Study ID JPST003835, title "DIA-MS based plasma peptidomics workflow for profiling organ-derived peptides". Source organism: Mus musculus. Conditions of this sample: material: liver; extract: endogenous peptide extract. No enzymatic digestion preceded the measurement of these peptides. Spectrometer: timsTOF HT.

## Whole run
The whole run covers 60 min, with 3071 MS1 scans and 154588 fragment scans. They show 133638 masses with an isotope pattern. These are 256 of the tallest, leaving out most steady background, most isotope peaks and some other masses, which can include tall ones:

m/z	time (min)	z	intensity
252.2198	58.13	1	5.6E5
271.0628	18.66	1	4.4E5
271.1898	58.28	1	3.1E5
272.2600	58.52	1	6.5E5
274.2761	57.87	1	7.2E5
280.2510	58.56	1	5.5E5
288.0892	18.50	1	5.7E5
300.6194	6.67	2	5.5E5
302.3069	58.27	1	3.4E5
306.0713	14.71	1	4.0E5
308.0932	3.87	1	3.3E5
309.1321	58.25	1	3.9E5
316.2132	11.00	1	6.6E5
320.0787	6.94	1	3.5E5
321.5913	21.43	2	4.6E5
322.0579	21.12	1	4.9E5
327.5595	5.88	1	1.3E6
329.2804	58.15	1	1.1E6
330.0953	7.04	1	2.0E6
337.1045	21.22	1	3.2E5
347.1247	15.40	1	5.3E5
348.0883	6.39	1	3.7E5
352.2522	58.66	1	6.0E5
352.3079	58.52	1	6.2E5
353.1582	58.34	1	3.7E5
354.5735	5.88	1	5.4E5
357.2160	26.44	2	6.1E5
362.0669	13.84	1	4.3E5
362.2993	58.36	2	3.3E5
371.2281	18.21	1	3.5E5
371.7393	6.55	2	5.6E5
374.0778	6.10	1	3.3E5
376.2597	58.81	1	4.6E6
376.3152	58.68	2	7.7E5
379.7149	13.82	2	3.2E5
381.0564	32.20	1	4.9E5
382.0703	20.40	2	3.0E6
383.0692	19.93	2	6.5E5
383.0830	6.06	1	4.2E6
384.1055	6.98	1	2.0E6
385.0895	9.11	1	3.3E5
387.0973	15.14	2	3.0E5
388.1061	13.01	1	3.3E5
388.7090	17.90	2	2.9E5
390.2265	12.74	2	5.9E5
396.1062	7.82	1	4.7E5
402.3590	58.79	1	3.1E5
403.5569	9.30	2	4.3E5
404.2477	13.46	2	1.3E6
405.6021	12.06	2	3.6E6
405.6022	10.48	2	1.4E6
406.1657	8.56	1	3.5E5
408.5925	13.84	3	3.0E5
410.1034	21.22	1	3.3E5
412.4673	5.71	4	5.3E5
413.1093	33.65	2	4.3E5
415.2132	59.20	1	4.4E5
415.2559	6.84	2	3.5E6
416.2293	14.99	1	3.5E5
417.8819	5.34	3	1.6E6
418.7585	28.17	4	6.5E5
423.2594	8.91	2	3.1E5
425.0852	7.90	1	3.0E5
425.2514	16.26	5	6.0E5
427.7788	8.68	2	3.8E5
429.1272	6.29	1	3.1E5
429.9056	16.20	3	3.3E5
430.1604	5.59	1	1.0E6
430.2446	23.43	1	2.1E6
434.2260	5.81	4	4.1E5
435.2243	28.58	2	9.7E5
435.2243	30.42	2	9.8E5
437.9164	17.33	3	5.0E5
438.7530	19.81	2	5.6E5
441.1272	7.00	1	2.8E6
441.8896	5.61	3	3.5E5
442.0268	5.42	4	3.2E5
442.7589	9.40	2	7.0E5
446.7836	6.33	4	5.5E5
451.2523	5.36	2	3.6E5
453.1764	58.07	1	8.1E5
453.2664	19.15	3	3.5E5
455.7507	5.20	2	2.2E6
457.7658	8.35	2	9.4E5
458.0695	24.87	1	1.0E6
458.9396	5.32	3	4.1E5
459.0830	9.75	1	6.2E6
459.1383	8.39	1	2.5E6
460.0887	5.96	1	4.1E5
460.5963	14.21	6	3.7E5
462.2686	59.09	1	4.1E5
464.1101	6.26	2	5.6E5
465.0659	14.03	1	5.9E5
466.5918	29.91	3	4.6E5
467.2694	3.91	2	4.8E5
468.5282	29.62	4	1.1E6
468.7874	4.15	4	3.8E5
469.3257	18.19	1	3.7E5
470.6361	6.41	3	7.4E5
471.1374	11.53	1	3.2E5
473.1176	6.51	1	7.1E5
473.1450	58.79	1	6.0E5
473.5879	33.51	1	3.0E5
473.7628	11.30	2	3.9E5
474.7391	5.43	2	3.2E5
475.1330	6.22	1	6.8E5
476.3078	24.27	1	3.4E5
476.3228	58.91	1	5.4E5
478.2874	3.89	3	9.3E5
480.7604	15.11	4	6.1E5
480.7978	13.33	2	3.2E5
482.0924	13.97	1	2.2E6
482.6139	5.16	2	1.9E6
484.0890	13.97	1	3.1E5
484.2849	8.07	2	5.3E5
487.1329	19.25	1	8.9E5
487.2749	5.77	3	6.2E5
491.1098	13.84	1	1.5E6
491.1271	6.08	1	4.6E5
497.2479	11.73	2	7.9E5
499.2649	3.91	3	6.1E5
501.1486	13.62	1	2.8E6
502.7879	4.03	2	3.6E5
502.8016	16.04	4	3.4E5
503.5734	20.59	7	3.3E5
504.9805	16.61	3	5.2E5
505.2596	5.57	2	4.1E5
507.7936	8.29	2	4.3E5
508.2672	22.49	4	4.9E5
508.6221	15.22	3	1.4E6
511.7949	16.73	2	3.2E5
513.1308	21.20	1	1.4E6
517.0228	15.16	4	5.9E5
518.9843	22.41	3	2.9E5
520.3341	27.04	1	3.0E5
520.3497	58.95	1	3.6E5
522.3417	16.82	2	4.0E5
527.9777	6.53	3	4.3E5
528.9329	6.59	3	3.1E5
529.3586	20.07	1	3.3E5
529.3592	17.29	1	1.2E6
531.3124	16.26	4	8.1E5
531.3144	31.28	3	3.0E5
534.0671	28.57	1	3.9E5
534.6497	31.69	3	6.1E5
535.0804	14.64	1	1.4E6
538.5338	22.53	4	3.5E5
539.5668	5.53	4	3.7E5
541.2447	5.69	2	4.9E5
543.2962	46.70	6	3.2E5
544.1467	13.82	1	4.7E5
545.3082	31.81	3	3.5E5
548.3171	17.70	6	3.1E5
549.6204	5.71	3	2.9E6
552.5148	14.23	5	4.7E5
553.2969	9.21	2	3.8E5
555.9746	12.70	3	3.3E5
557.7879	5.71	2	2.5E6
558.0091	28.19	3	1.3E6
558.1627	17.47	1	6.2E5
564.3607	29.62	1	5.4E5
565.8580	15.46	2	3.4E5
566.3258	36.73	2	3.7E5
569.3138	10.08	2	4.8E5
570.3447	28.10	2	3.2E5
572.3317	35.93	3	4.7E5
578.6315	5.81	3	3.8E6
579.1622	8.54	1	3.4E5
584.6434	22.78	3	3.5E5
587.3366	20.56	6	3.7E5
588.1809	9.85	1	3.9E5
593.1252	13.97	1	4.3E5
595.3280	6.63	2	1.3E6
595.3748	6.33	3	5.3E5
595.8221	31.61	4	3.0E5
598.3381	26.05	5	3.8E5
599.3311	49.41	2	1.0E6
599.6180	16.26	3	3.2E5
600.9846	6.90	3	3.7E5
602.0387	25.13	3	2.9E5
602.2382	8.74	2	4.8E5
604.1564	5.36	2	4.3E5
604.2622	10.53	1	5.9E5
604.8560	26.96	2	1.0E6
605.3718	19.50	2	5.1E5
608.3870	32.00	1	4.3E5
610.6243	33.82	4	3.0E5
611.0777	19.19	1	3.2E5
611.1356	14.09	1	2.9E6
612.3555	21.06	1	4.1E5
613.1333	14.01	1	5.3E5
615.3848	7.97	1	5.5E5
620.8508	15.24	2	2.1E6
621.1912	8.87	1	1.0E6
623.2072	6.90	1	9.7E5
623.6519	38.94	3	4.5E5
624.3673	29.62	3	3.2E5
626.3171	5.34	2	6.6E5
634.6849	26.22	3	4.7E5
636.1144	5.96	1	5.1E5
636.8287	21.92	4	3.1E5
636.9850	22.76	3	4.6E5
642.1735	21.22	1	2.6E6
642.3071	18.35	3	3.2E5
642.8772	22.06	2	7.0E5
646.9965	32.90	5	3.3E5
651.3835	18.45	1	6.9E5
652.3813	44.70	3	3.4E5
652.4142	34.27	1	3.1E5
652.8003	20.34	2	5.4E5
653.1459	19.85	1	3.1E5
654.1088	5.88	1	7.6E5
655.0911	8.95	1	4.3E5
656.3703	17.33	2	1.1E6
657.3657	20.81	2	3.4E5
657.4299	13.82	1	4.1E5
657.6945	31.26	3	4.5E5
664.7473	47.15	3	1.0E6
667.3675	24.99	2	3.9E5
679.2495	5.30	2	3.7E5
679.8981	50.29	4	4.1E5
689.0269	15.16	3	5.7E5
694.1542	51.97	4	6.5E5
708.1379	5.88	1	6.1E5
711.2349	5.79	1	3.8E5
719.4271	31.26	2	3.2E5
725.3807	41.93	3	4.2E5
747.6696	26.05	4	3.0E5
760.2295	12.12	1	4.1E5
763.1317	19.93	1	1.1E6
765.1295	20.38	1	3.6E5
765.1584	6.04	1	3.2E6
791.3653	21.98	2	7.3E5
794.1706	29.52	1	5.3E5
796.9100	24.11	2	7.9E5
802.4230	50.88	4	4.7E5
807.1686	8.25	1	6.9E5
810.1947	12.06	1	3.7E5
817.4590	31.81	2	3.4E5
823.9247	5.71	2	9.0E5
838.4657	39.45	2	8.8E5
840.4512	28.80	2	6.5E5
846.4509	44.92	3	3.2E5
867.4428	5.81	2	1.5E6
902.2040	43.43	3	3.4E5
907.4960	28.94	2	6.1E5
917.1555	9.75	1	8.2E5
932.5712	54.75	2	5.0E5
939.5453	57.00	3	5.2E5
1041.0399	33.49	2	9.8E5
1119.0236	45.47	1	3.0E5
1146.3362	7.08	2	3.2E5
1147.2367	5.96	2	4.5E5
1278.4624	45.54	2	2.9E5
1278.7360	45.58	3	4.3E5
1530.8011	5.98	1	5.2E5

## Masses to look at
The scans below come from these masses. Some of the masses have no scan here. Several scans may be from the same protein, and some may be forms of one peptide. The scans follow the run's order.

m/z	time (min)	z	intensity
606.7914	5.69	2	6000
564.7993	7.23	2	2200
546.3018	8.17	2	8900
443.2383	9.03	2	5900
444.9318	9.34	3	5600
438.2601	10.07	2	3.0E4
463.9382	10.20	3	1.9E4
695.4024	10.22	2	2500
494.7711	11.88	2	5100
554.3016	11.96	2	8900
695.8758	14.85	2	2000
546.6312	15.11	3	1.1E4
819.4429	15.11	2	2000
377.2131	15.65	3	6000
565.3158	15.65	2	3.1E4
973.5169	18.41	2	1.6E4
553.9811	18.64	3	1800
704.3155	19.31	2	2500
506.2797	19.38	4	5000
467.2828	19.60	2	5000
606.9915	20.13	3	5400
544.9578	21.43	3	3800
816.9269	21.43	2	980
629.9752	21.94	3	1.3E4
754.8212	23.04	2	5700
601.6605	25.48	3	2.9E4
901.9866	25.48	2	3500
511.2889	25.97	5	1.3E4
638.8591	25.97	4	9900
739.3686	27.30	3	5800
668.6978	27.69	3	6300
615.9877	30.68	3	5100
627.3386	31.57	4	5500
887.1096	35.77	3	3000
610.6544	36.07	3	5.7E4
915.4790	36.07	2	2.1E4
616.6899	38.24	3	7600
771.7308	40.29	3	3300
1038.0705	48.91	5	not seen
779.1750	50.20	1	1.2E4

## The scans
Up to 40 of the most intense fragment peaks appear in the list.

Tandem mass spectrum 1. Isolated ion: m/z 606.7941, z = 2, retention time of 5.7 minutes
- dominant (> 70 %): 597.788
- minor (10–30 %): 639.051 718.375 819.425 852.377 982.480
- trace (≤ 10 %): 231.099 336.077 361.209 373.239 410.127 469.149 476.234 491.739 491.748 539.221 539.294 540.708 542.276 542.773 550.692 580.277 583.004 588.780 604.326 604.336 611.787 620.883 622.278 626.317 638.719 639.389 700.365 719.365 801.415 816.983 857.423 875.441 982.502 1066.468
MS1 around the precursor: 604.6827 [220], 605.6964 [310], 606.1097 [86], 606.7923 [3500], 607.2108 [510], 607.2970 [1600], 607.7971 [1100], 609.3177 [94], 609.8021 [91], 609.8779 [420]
Fragment annotation: {"y3 +VDK": 361.209, "y4 +D": 476.234, "y5 +K": 604.326, "y6 +N": 718.375, "y7 +T": 819.425, "y8 +Y": 982.480, "y8(2+)": 491.748, "y9(2+) +T": 542.276, "b2 +ET": 231.099, "b7": 852.377, "b9 +VD": 1066.468, "y6-18": 700.365, "y7-18": 801.415, "precursor-18(2+)": 597.788, "y9(2+) iso1": 542.773}
Proposed peptide: ETYTNKDVDK
Confidence in the match: 99%
From: Hydroxymethylglutaryl-CoA synthase, mitochondrial (Hmgcs2, P54869)

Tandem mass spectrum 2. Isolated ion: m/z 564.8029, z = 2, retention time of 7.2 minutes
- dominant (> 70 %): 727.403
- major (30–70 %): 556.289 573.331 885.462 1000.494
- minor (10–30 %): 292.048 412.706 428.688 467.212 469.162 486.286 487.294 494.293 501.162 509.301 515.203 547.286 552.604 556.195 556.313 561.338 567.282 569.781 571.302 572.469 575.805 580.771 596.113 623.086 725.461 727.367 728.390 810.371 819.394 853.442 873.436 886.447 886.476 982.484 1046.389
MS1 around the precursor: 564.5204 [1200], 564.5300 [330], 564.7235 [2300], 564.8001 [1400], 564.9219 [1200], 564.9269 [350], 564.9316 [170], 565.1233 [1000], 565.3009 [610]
Fragment annotation: {"y4": 486.286, "y5 +S": 573.331, "y7 +PG": 727.403, "y9 +AS": 885.462, "y10 +D": 1000.494, "b9": 853.442, "b10 +E": 982.484, "precursor-17(2+)": 556.289}
Proposed peptide: KDASPGSPLEK
Confidence in the match: 99%
From: Hydroxymethylglutaryl-CoA synthase, mitochondrial (Hmgcs2, P54869)

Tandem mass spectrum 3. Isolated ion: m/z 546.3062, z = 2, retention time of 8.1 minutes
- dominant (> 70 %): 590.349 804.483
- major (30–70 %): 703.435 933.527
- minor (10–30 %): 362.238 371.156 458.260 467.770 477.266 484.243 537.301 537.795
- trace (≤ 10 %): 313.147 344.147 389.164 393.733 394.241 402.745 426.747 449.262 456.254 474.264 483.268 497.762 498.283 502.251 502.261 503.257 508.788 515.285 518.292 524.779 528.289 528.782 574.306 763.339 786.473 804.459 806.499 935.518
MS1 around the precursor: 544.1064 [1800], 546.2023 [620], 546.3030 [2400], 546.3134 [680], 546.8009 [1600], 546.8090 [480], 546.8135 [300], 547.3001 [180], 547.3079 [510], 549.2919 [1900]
Fragment annotation: {"y3 +KSK": 362.238, "y4 +D": 477.266, "y5 +I": 590.349, "y6 +I": 703.435, "y7 +T": 804.483, "y7(2+)": 402.745, "y8 +E": 933.527, "b4": 389.164, "b5 +I": 502.251, "y7-18": 786.473, "y8-18(2+)": 458.260, "y9-18(2+)": 508.788, "b4-18": 371.156, "b5-18": 484.243, "precursor-18(2+)": 537.301}
Proposed peptide: GTETIIDKSK
Confidence in the match: 99%
From: Hydroxymethylglutaryl-CoA synthase, mitochondrial (Hmgcs2, P54869) (or a close relative)

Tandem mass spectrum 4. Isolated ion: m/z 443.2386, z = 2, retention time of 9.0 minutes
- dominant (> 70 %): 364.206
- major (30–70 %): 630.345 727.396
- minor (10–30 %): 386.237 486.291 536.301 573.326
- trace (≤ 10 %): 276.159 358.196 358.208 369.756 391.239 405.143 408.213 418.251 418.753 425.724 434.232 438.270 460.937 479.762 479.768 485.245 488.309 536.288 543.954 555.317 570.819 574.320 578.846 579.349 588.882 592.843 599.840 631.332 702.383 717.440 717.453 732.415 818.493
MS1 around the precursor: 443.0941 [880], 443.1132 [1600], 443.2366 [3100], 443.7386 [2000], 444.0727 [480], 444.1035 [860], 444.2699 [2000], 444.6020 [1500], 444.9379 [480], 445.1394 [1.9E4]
Relative to scan 2, this peptide measures about 243.13 Da lighter. The peaks in common include that scan's y4, y5 and y7.
Fragment annotation: {"y2 +EK": 276.159, "y4 +PL": 486.291, "y5 +S": 573.326, "y6 +G": 630.345, "y7 +P": 727.396, "y7(2+)": 364.206, "y5-18": 555.317, "precursor-18(2+)": 434.232}
Proposed peptide: ASPGSPLEK
Confidence in the match: 99%
From: Hydroxymethylglutaryl-CoA synthase, mitochondrial (Hmgcs2, P54869)

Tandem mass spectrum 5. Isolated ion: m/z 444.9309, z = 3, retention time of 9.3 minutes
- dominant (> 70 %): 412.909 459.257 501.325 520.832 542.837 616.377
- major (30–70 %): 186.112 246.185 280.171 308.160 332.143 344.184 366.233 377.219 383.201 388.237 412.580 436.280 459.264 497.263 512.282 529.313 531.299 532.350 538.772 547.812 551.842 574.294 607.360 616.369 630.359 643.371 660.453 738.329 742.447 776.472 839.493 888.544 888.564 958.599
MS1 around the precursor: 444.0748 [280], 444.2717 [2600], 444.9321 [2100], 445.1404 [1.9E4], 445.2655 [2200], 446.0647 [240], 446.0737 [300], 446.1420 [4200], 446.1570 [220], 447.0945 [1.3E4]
Fragment annotation: {"y2 +VK": 246.185, "y5 +SKA": 532.350, "y6 +K": 660.453, "y7(2+) +D": 388.237, "y8 +I": 888.544, "y9(2+) +I": 501.325, "y10(2+) +T": 551.842, "y11(2+) +E": 616.369, "b3 +TET": 332.143, "y10-18(2+)": 542.837, "y11-18(2+)": 607.360, "internal ETI": 344.184, "internal DKSK": 459.257}
Proposed peptide: TETIIDKSKAVK
Confidence in the match: 99%
From: Hydroxymethylglutaryl-CoA synthase, mitochondrial (Hmgcs2, P54869)

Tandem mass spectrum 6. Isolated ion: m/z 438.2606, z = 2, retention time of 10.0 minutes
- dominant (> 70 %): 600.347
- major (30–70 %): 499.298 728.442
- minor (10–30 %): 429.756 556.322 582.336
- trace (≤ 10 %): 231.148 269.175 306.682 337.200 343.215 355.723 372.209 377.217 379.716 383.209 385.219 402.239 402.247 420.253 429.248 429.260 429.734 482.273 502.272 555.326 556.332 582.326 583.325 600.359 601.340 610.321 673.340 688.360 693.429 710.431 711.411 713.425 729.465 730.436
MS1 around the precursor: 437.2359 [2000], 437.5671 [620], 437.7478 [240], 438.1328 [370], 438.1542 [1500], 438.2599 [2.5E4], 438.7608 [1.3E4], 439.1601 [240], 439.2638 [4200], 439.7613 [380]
Fragment annotation: {"y4": 402.247, "y5 +P": 499.298, "y6 +T": 600.347, "y7 +K": 728.442, "b3 +FKT": 377.217, "b7(2+)": 379.716, "y4-17": 385.219, "y5-17": 482.273, "y6-18": 582.336, "y6-17": 583.325, "y7-18": 710.431, "y7-17": 711.411, "y7-18(2+)": 355.723, "b5-18(2+)": 306.682}
Proposed peptide: FKTPRGAV
Confidence in the match: 99%
From: Small ribosomal subunit protein eS17 (Rps17, P63276)

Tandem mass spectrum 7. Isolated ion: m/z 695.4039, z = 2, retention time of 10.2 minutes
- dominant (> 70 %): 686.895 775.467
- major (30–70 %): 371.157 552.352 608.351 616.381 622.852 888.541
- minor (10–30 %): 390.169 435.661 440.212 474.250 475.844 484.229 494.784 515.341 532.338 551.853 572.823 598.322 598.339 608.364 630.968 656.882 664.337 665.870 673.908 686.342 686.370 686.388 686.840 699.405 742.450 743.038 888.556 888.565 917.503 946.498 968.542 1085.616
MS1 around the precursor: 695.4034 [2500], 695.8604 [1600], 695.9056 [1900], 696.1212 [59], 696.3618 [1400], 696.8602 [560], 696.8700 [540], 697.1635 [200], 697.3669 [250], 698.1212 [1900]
Compared with scan 5, the neutral mass is about 57.02 Da heavier. Shared peaks include scan 5's y5, y8, y10(2+) and y11(2+).
Fragment annotation: {"y5": 532.338, "y7 +DK": 775.467, "y8 +I": 888.556, "y10(2+) +TI": 551.853, "y11(2+) +E": 616.381, "b11(2+)": 572.823, "b4-18": 371.157, "precursor-18(2+)": 686.388, "precursor-17(2+)": 686.895}
Proposed peptide: GTETIIDKSKAVK
Confidence in the match: 90%
From: Hydroxymethylglutaryl-CoA synthase, mitochondrial (Hmgcs2, P54869)

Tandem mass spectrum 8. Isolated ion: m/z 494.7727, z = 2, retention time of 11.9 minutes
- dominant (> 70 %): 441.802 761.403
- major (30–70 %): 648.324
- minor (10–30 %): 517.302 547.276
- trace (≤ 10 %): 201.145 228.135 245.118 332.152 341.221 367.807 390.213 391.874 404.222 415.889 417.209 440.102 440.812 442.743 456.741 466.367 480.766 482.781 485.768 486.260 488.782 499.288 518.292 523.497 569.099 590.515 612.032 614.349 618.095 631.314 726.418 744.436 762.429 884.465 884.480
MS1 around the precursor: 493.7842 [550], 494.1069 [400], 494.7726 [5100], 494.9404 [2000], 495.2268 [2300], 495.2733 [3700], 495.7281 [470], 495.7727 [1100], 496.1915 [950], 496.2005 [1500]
Fragment annotation: {"y2 +PE": 245.118, "y3 +S": 332.152, "y5 +KS": 547.276, "y6 +T": 648.324, "y7 +L": 761.403, "b2 +NI": 228.135, "b3 +L": 341.221, "b7": 744.436, "b7-18": 726.418, "precursor-18(2+)": 485.768, "precursor-17(2+)": 486.260}
Proposed peptide: NILTKSSPE
Confidence in the match: 99%
From: Retinoid-inducible serine carboxypeptidase (Scpep1, Q920A5)

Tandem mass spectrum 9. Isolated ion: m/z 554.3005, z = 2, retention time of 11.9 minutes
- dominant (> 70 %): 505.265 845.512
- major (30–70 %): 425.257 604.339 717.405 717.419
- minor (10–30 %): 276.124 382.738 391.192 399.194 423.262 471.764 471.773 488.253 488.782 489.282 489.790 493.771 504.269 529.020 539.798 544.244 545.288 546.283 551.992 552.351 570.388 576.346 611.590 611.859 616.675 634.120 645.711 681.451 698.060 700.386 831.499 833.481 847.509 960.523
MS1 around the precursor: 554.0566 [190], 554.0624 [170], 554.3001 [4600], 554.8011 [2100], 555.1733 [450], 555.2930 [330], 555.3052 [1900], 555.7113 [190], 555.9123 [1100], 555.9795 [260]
Fragment annotation: {"y2 +QE": 276.124, "y4 +TK": 505.265, "y5 +V": 604.339, "y6 +L": 717.419, "y7 +K": 845.512, "y7(2+)": 423.262, "y8(2+) +M": 488.782, "b3 +MMK": 391.192, "b4 +L": 504.269, "b8": 960.523, "y6-17": 700.386, "b8-18(2+)": 471.764, "precursor-18(2+)": 545.288}
Proposed peptide: MMKLVTKQE
Confidence in the match: 99%
From: Retinoid-inducible serine carboxypeptidase (Scpep1, Q920A5)

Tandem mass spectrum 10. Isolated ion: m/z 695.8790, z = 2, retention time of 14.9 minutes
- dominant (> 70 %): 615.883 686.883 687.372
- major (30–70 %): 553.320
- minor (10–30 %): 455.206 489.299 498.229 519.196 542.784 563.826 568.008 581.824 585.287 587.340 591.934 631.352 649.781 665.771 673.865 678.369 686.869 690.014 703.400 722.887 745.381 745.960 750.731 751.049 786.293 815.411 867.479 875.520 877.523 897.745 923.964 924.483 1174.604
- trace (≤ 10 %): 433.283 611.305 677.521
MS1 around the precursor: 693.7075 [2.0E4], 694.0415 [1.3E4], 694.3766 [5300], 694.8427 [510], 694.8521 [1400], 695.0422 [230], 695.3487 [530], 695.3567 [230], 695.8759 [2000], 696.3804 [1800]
Fragment annotation: {"y4": 433.283, "y8": 875.520, "y11(2+) +GTE": 581.824, "y12(2+) +V": 631.352, "b5-18": 498.229, "precursor-18(2+)": 686.869, "precursor-17(2+)": 687.372}
Proposed peptide: EVGTETIIDKSKA
Confidence in the match: 90%
From: Hydroxymethylglutaryl-CoA synthase, mitochondrial (Hmgcs2, P54869)

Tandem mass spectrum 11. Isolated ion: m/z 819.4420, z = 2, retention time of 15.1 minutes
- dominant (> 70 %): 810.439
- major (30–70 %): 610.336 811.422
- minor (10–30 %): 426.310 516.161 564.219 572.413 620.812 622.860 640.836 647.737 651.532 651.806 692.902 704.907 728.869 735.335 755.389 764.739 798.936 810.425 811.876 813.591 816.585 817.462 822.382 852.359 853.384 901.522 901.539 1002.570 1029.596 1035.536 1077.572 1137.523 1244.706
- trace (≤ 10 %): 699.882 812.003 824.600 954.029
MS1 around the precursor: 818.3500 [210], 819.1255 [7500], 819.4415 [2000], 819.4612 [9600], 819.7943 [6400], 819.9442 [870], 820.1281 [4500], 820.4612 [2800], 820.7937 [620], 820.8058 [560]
Relative to scan 1, this peptide measures about 425.30 Da heavier. Recurring here: that scan's b7. Moved by the same mass: scan 1's y4 to 901.539 (y8 here), y7 to 1244.706 (y11 here).
Fragment annotation: {"y5": 572.413, "y8 +DVD": 901.539, "y11 +TNK": 1244.706, "y11(2+)": 622.860, "b7": 852.359, "precursor-18(2+)": 810.439}
Proposed peptide: ETYTNKDVDKALLK
Confidence in the match: 90%
From: Hydroxymethylglutaryl-CoA synthase, mitochondrial (Hmgcs2, P54869)

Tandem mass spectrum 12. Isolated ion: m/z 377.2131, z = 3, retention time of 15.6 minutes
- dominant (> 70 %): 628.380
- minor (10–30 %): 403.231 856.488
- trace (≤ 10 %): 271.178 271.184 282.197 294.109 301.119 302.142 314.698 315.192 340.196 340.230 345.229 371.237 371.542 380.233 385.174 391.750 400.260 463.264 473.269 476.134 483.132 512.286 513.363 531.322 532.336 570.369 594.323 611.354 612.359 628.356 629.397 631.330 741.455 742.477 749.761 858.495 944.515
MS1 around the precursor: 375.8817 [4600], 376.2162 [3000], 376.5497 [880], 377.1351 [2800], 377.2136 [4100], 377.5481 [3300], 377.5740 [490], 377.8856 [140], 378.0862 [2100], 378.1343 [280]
Fragment annotation: {"y3 +RLD": 403.231, "y4 +K": 531.322, "y5 +P": 628.380, "y5(2+)": 314.698, "y6 +L": 741.455, "y6(2+)": 371.237, "y7 +D": 856.488, "y5-17": 611.354, "y8-18(2+)": 463.264, "precursor-17(3+)": 371.542}
Proposed peptide: SVSDLPKRLD
Confidence in the match: 99%
From: Hydroxymethylglutaryl-CoA synthase, mitochondrial (Hmgcs2, P54869)

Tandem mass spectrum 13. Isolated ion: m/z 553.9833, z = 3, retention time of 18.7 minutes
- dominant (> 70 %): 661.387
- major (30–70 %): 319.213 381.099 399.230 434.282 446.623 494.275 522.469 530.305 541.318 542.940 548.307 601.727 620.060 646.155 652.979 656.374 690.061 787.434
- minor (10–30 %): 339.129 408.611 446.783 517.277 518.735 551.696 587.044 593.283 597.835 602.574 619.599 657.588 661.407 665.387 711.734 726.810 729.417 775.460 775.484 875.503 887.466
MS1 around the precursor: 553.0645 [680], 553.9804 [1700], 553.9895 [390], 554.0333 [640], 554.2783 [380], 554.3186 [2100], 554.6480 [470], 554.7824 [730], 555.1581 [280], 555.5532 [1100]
Fragment annotation: {"y5": 548.307, "y6 +I": 661.387, "y8 +TI": 875.503, "b3 +RLE": 399.230, "b6 +VGT": 656.374, "y9-17(2+)": 494.275}
Proposed peptide: RLEVGTETIIDKSKA
Confidence in the match: 90%
From: Hydroxymethylglutaryl-CoA synthase, mitochondrial (Hmgcs2, P54869)

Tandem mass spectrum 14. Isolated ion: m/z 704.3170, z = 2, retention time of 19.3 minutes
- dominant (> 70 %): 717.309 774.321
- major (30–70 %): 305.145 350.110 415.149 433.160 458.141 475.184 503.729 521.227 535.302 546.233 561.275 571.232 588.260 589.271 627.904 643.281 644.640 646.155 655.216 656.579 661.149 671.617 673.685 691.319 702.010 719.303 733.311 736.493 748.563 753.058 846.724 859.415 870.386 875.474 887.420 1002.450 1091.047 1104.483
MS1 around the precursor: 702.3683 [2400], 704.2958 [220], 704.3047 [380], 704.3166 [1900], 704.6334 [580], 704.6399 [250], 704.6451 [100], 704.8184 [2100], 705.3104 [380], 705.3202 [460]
Fragment annotation: {"y3 +TNA": 305.145, "y5 +DT": 521.227, "y7 +GI": 691.319, "b5": 475.184, "b6 +I": 588.260, "b7 +E": 717.309, "b8 +G": 774.321, "b9 +I": 887.420, "b10 +D": 1002.450, "b6-17": 571.232, "b9-17": 870.386, "a9": 859.415}
Proposed peptide: SGNTDIEGIDTTNA
Confidence in the match: 99%
From: Hydroxymethylglutaryl-CoA synthase, mitochondrial (Hmgcs2, P54869) (or a close relative)

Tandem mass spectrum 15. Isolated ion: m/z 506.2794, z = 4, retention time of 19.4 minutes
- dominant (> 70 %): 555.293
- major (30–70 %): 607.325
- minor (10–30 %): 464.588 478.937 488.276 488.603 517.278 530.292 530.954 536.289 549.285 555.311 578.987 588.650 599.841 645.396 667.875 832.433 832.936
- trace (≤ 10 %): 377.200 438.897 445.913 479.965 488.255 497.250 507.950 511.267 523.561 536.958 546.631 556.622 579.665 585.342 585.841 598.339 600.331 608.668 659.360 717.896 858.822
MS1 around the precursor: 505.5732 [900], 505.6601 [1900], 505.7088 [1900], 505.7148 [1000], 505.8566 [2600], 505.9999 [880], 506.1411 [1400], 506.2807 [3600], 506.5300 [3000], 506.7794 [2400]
Fragment annotation: -
Proposed peptide: no confident match

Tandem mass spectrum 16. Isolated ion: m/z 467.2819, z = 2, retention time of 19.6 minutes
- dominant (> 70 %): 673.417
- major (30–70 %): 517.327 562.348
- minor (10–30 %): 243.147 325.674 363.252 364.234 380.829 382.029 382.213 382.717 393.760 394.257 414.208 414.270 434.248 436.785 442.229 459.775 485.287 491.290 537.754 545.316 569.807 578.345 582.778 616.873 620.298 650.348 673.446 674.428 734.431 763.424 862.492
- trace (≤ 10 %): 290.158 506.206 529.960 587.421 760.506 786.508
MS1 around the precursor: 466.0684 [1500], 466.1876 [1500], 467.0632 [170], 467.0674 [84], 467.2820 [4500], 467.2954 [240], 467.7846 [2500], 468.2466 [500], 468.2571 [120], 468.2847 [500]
Fragment annotation: -
Proposed peptide: none found

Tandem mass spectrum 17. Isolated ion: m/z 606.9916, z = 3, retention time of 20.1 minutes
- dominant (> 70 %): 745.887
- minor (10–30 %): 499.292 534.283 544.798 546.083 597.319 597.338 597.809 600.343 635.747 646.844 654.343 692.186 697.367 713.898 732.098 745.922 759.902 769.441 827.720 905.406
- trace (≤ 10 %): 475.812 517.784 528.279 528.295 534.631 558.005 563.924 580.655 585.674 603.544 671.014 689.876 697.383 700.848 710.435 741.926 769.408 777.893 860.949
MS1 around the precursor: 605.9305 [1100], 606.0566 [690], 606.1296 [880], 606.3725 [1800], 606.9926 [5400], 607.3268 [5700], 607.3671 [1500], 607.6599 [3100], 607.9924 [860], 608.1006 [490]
Fragment annotation: {"y5": 499.292, "y6 +T": 600.343, "y11(2+)": 597.319, "y12(2+) +V": 646.844, "y13(2+) +T": 697.367, "y14(2+) +P": 745.887, "y7-18": 710.435, "b13-17(2+)": 700.848}
Proposed peptide: VTQPTVGM[Oxidation]NFKTPRGAV
Confidence in the match: 90%
From: Small ribosomal subunit protein eS17 (Rps17, P63276)

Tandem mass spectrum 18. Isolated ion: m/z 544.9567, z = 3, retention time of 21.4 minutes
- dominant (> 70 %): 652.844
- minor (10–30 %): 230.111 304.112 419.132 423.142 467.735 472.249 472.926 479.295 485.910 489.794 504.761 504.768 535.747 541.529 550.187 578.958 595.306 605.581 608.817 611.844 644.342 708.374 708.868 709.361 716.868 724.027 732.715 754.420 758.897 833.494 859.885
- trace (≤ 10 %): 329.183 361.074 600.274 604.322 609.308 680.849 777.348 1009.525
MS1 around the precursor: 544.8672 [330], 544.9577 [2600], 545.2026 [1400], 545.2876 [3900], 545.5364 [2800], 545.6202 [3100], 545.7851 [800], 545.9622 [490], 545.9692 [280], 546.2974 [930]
Fragment annotation: {"y11(2+)": 604.322, "y13(2+) +QP": 716.868, "b3 +VTQ": 329.183, "b12(2+)": 652.844, "y11-18(2+)": 595.306, "y12-17(2+)": 644.342, "y14-17(2+)": 758.897}
Proposed peptide: VTQPTVGMNFKTPRG
Confidence in the match: 90%
From: Small ribosomal subunit protein eS17 (Rps17, P63276)

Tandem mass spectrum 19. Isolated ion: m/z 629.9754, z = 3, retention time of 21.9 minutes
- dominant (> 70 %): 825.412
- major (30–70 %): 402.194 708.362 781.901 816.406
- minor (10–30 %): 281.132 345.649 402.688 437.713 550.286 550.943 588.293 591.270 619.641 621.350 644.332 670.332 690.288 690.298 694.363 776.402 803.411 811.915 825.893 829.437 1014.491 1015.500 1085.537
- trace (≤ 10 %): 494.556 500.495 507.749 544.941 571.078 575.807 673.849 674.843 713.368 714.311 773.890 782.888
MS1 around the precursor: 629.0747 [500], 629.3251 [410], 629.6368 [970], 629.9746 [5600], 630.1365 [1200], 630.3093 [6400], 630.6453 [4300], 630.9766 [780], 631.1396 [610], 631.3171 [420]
Fragment annotation: {"y10": 1014.491, "y10(2+)": 507.749, "y11 +A": 1085.537, "b5(2+)": 281.132, "b6 +E": 690.298, "b6(2+)": 345.649, "b7(2+) +L": 402.194, "b8(2+) +A": 437.713, "b12(2+)": 644.332, "b14(2+) +GA": 708.362, "b15(2+) +F": 781.901, "b16(2+) +S": 825.412, "b16-18(2+)": 816.406}
Proposed peptide: HHSAQELAGSRIGAFSYG
Confidence in the match: 90%
From: Hydroxymethylglutaryl-CoA synthase, mitochondrial (Hmgcs2, P54869)

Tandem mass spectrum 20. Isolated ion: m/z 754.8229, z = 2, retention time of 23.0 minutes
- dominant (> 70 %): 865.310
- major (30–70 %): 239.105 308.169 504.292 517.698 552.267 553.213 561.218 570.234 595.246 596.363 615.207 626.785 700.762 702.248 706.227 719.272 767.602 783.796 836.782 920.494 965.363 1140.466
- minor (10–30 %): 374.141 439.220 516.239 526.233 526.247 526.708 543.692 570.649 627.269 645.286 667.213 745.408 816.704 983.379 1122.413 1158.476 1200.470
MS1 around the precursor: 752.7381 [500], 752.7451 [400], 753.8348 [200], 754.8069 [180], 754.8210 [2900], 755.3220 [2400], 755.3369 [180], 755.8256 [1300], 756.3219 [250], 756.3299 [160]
Fragment annotation: {"y2 +YG": 239.105, "y4 +SL": 439.220, "y5 +S": 526.247, "b7": 719.272, "b9 +YT": 983.379, "b7-17": 702.248, "b8-17": 865.310, "b9-18": 965.363}
Proposed peptide: STNNGNMYTSSLYG
Confidence in the match: 90%
From: Hydroxymethylglutaryl-CoA synthase, mitochondrial (Hmgcs2, P54869)

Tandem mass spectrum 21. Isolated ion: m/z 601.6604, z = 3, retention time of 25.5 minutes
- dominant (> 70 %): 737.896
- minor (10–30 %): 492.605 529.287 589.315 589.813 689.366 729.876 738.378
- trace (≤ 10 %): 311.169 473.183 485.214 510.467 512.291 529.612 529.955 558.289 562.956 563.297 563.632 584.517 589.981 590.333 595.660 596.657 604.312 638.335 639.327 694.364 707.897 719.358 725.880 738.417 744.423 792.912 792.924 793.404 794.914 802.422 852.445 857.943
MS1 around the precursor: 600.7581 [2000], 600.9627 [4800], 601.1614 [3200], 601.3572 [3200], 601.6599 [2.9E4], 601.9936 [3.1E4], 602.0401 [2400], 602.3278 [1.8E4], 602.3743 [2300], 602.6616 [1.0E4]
Compared with scan 17, this peptide measures about 15.99 Da lighter. Moved by the same mass, divided by the ion's charge: that scan's y11(2+) to 589.315, y13(2+) to 689.366, y14(2+) to 737.896.
Fragment annotation: {"y11(2+)": 589.315, "y13(2+) +TV": 689.366, "y14(2+) +P": 737.896, "y16(2+) +TQ": 852.445, "y15-18(2+)": 792.924, "y15-17(2+)": 793.404, "b3-18": 311.169, "precursor-18(3+)": 595.660, "y11(2+) iso1": 589.813}
Proposed peptide: VTQPTVGMNFKTPRGAV
Confidence in the match: 90%
From: Small ribosomal subunit protein eS17 (Rps17, P63276)

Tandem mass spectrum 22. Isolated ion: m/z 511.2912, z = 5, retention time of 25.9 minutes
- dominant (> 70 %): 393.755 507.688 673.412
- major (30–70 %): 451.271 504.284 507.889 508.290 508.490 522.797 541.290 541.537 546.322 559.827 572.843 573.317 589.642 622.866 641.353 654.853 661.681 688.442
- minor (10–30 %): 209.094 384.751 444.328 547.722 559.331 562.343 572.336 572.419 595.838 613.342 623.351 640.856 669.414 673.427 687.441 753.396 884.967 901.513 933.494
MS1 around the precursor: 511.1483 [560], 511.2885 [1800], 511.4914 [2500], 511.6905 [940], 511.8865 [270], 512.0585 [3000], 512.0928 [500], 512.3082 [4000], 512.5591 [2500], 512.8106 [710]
Fragment annotation: {"y5": 572.419, "y6 +D": 687.441, "y8(2+) +DV": 451.271, "y10(2+) +NK": 572.336, "y11(2+) +T": 622.866, "b6": 673.412, "b7(2+) +L": 393.755, "b9(2+) +EE": 522.797, "b10(2+) +T": 573.317, "b11(2+) +Y": 654.853, "b15(3+)": 589.642, "b16(2+) +V": 933.494, "b7-18(2+)": 384.751, "b13-18(2+)": 753.396, "precursor-18(5+)": 507.688, "precursor-17(5+)": 507.889}
Proposed peptide: AFRGLKLEETYTNKDVDKALLK
Confidence in the match: 90%
From: Hydroxymethylglutaryl-CoA synthase, mitochondrial (Hmgcs2, P54869)

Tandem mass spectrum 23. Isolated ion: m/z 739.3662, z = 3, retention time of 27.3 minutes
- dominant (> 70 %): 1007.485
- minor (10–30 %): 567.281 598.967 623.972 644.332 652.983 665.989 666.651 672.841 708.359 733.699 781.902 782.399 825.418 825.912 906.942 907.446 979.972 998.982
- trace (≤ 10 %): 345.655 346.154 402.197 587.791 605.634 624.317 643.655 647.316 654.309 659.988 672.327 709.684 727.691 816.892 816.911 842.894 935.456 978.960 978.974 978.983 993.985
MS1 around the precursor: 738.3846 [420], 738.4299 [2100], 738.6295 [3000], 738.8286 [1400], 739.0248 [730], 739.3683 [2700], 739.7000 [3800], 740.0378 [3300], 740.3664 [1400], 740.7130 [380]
Against scan 19, the neutral mass is about 328.17 Da heavier. Shared peaks include that scan's b6(2+), b7(2+), b12(2+), b14(2+), b15(2+) and b16(2+).
Fragment annotation: {"y6": 567.281, "y7 +S": 654.309, "b6(2+)": 345.655, "b7(2+) +L": 402.197, "b11(2+)": 587.791, "b12(2+) +I": 644.332, "b13(2+) +G": 672.841, "b14(2+) +A": 708.359, "b15(2+) +F": 781.902, "b16(2+) +S": 825.418, "b17(2+) +Y": 906.942, "b18(2+) +G": 935.456, "b19(2+) +S": 978.974, "b20(2+) +G": 1007.485, "b16-17(2+)": 816.892, "b20-17(2+)": 998.982, "precursor-17(3+)": 733.699, "b15(2+) iso1": 782.399, "b16(2+) iso1": 825.912, "b17(2+) iso1": 907.446}
Proposed peptide: HHSAQELAGSRIGAFSYGSGLA
Confidence in the match: 99%
From: Hydroxymethylglutaryl-CoA synthase, mitochondrial (Hmgcs2, P54869)

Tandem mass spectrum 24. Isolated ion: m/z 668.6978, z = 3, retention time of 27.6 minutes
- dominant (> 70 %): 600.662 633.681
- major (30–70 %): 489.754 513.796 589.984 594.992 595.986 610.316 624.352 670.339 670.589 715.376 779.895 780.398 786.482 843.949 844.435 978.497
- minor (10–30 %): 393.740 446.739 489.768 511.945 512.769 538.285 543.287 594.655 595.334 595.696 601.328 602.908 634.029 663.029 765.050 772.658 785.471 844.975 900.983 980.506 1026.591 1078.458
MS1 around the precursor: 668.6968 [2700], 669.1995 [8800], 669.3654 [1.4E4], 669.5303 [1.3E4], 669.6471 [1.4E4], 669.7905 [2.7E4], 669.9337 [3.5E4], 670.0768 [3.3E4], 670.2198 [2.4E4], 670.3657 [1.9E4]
Fragment annotation: {"y7": 785.471, "y10 +PGS": 1026.591, "y10(2+)": 513.796, "b9": 978.497, "b9(2+)": 489.754, "b10(2+) +P": 538.285, "b12(2+) +GS": 610.316, "b14(2+) +PL": 715.376, "b15(2+) +E": 779.895, "b16(2+) +K": 843.949, "precursor-17(3+)": 663.029, "b15(2+) iso1": 780.398}
Proposed peptide: SFRVSKDASPGSPLEKLVS
Confidence in the match: 90%
From: Hydroxymethylglutaryl-CoA synthase, mitochondrial (Hmgcs2, P54869)

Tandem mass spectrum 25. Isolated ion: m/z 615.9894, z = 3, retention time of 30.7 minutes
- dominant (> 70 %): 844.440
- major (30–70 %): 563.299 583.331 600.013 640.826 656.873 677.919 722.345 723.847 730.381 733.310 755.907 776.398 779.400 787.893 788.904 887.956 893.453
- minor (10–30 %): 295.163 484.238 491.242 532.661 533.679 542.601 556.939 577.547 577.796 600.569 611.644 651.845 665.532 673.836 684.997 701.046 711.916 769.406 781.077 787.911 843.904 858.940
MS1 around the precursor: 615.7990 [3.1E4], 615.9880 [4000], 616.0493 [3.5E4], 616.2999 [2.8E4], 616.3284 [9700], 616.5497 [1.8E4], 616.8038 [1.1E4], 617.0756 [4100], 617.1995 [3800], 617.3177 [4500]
Fragment annotation: {"y2 +YL": 295.163, "y10(2+)": 583.331, "y11(2+) +F": 656.873, "y12(2+) +M[Oxidation]": 730.381, "y13(2+) +D": 787.893, "y14(2+) +L": 844.440, "y14(3+)": 563.299, "y15(2+) +S": 887.956, "b11(2+)": 640.826, "b14(2+) +ASL": 776.398}
Proposed peptide: ASLDM[Oxidation]FNQKTKASLYL
Confidence in the match: 99%
From: Hydroxymethylglutaryl-CoA synthase, mitochondrial (Hmgcs2, P54869)

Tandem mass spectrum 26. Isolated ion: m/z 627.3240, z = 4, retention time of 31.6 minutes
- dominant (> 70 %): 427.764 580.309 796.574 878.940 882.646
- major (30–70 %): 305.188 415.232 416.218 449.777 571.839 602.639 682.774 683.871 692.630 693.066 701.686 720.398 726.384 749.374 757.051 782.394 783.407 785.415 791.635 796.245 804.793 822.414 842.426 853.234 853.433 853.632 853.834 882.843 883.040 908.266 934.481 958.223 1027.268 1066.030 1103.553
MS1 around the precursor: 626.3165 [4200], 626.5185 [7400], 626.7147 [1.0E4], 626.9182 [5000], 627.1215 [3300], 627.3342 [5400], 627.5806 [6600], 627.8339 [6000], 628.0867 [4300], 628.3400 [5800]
Fragment annotation: -
Proposed peptide: not identified

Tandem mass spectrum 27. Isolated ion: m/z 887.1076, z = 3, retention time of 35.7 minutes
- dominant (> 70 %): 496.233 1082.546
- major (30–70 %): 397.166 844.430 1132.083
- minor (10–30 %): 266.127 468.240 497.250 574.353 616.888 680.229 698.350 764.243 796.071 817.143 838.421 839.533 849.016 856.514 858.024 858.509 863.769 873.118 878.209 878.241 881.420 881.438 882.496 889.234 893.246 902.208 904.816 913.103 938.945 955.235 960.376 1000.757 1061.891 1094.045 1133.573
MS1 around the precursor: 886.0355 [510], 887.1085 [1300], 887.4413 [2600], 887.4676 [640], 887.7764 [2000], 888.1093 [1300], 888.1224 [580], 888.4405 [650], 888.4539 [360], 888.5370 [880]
Fragment annotation: {"y19(2+)": 1082.546, "y20(2+) +V": 1132.083, "b3 +AGH": 266.127, "b4 +M": 397.166, "b5 +V": 496.233, "a5": 468.240, "precursor-17(3+)": 881.438}
Proposed peptide: AGHMVPSDQGEMALKMMKLVTKQE
Confidence in the match: 60%
Competing matches: anything else (confidence 40%)
From: Retinoid-inducible serine carboxypeptidase (Scpep1, Q920A5), if the peptide is right

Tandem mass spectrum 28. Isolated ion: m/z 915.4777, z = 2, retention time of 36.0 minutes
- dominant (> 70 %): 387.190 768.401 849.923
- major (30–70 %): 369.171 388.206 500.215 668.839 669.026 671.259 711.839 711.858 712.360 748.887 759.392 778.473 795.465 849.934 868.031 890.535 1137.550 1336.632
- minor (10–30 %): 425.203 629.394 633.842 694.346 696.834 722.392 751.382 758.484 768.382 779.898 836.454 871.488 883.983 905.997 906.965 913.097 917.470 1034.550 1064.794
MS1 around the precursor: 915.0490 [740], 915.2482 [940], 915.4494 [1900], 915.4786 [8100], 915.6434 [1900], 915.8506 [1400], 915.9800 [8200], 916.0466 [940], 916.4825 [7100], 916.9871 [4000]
Relative to scan 25, this peptide measures about 16.01 Da lighter. Moved by the same mass, divided by the ion's charge: that scan's b14(2+) to 768.401, y12(2+) to 722.392, y13(2+) to 779.898, y14(2+) to 836.454.
Fragment annotation: {"y7": 795.465, "y12(2+)": 722.392, "y13(2+) +D": 779.898, "y14(2+) +L": 836.454, "b4": 387.190, "b13(2+)": 711.858, "b14(2+) +L": 768.401, "b15(2+) +Y": 849.934, "b5-18": 500.215, "b14-18(2+)": 759.392, "precursor-17(2+)": 906.965, "b13(2+) iso1": 712.360}
Proposed peptide: ASLDMFNQKTKASLYL
Confidence in the match: 90%
From: Hydroxymethylglutaryl-CoA synthase, mitochondrial (Hmgcs2, P54869)

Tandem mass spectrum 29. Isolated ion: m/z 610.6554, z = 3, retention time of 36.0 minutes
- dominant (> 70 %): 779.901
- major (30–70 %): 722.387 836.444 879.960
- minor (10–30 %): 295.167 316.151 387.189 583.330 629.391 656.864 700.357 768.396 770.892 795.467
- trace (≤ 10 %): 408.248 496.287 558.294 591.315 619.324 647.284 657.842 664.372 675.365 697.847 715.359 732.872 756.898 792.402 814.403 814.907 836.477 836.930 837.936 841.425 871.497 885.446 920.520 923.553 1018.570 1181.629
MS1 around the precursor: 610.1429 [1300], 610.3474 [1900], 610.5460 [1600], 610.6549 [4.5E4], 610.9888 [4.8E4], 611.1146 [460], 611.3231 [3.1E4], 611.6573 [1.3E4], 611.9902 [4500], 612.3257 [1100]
Same neutral mass as scan 28, in a different charge state and at about the same time. The peaks in common include scan 28's b4, b14(2+), y7, y12(2+), y13(2+) and y14(2+).
Fragment annotation: {"y2 +YL": 295.167, "y3 +L": 408.248, "y7": 795.467, "y8 +K": 923.553, "y10(2+) +NQ": 583.330, "y11(2+) +F": 656.864, "y12(2+) +M": 722.387, "y13(2+) +D": 779.901, "y14(2+) +L": 836.444, "y15(2+) +S": 879.960, "b4": 387.189, "b14(2+)": 768.396, "y13-18(2+)": 770.892, "b6-18": 647.284, "b15-17(2+)": 841.425, "internal SLD": 316.151}
Proposed peptide: ASLDMFNQKTKASLYL
Confidence in the match: 99%
From: Hydroxymethylglutaryl-CoA synthase, mitochondrial (Hmgcs2, P54869)

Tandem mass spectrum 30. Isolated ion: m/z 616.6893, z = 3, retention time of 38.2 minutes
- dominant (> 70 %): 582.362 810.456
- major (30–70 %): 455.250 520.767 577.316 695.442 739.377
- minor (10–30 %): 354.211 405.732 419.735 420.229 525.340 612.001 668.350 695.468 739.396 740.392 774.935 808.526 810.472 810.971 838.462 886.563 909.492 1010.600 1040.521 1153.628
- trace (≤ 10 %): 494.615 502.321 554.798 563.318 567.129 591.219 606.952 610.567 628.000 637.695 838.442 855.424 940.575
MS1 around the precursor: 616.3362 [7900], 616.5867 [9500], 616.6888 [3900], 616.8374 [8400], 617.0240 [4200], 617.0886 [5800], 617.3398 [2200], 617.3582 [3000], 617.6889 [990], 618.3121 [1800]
Fragment annotation: {"y5": 525.340, "y6 +G": 582.362, "y7 +I": 695.442, "y8 +L": 808.526, "y10 +AM": 1010.600, "y18(2+)": 810.971, "b8": 668.350, "b9 +A": 739.377, "b10 +V": 838.462, "b10(2+)": 419.735, "b11 +A": 909.492, "b11(2+)": 455.250, "b12 +M": 1040.521, "b12(2+)": 520.767, "b13 +L": 1153.628, "b13(2+)": 577.316, "b17(2+)": 774.935, "b18(2+) +A": 810.456, "internal GPKA": 354.211}
Proposed peptide: ARPTGGAGAVAMLIGPKAPL
Confidence in the match: 99%
From: Hydroxymethylglutaryl-CoA synthase, mitochondrial (Hmgcs2, P54869)

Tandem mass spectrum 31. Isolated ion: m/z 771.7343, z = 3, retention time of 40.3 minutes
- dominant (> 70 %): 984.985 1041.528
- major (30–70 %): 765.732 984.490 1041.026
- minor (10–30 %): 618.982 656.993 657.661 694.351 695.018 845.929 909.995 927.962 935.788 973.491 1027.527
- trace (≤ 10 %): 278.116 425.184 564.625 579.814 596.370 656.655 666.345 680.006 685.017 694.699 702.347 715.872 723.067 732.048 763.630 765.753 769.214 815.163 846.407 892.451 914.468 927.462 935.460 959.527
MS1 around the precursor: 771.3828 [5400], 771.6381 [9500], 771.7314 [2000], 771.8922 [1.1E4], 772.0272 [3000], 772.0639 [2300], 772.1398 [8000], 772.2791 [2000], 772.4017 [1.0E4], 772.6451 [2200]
Fragment annotation: {"b10(2+)": 579.814, "b15(2+)": 845.929, "b16(2+) +Y": 927.462, "b17(2+) +N": 984.490, "b18(2+) +I": 1041.026, "precursor-18(3+)": 765.732, "internal NFY": 425.184, "b17(2+) iso1": 984.985, "b18(2+) iso1": 1041.528}
Proposed peptide: KAEMIIEKNTDGVNFYNILT
Confidence in the match: 90%
From: Retinoid-inducible serine carboxypeptidase (Scpep1, Q920A5)

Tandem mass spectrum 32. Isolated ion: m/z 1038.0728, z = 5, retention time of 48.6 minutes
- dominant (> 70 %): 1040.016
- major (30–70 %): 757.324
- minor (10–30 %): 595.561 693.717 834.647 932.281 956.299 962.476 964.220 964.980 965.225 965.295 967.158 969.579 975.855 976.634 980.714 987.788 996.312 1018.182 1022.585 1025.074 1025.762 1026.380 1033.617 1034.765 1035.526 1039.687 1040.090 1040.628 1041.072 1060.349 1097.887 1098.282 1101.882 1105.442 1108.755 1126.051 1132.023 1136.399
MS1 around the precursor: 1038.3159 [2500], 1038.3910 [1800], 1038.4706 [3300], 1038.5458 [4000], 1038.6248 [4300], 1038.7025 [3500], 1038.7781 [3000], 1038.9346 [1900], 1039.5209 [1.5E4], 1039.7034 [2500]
Fragment annotation: -
Proposed peptide: unknown

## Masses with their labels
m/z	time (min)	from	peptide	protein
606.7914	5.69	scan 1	ETYTNKDVDK	Hmgcs2
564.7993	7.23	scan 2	KDASPGSPLEK	Hmgcs2
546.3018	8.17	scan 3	GTETIIDKSK	Hmgcs2 (or a close relative)
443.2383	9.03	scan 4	ASPGSPLEK	Hmgcs2
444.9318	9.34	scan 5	TETIIDKSKAVK	Hmgcs2
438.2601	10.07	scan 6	FKTPRGAV	Rps17
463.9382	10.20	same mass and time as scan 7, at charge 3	GTETIIDKSKAVK	Hmgcs2
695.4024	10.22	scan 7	GTETIIDKSKAVK	Hmgcs2
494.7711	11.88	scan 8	NILTKSSPE	Scpep1
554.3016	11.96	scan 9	MMKLVTKQE	Scpep1
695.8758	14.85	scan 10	EVGTETIIDKSKA	Hmgcs2
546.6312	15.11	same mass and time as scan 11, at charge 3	ETYTNKDVDKALLK	Hmgcs2
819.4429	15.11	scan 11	ETYTNKDVDKALLK	Hmgcs2
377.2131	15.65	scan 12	SVSDLPKRLD	Hmgcs2
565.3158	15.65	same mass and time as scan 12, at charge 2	SVSDLPKRLD	Hmgcs2
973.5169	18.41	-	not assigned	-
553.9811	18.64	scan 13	RLEVGTETIIDKSKA	Hmgcs2
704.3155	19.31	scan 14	SGNTDIEGIDTTNA	Hmgcs2 (or a close relative)
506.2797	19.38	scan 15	not assigned	-
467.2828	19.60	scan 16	not assigned	-
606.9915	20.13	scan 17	VTQPTVGM[Oxidation]NFKTPRGAV	Rps17
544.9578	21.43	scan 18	VTQPTVGMNFKTPRG	Rps17
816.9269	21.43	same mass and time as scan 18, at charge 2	VTQPTVGMNFKTPRG	Rps17
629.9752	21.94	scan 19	HHSAQELAGSRIGAFSYG	Hmgcs2
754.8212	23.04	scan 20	STNNGNMYTSSLYG	Hmgcs2
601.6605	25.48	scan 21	VTQPTVGMNFKTPRGAV	Rps17
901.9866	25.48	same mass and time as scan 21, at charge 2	VTQPTVGMNFKTPRGAV	Rps17
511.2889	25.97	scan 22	AFRGLKLEETYTNKDVDKALLK	Hmgcs2
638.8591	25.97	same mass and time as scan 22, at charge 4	AFRGLKLEETYTNKDVDKALLK	Hmgcs2
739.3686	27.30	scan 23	HHSAQELAGSRIGAFSYGSGLA	Hmgcs2
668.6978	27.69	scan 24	SFRVSKDASPGSPLEKLVS	Hmgcs2
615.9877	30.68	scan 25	ASLDM[Oxidation]FNQKTKASLYL	Hmgcs2
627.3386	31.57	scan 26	not assigned	-
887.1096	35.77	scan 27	AGHMVPSDQGEMALKMMKLVTKQE (uncertain)	Scpep1, if the peptide is right
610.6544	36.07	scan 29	ASLDMFNQKTKASLYL	Hmgcs2
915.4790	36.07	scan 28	ASLDMFNQKTKASLYL	Hmgcs2
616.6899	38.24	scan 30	ARPTGGAGAVAMLIGPKAPL	Hmgcs2
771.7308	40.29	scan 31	KAEMIIEKNTDGVNFYNILT	Scpep1
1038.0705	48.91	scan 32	not assigned	-
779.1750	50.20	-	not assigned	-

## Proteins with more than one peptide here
- Scans 1, 2, 3, 4, 5, 7, 10, 11, 12, 13, 14, 19, 20, 22, 23, 24, 25, 28, 29 and 30: 18 peptides of Hydroxymethylglutaryl-CoA synthase, mitochondrial (Hmgcs2, P54869). These scans cover residues 126-142, 152-165, 205-224, 337-388, 396-417 and 422-450 of its 508 residues. 2 of the peptides could also come from a close relative.
- Scans 6, 17, 18 and 21: 3 peptides of Small ribosomal subunit protein eS17 (Rps17, P63276). These scans cover residues 119-135 of its 135 residues.
- Scans 8, 9 and 31: 3 peptides of Retinoid-inducible serine carboxypeptidase (Scpep1, Q920A5). These scans cover residues 255-279 and 444-452 of its 452 residues. Scan 27 may belong here too.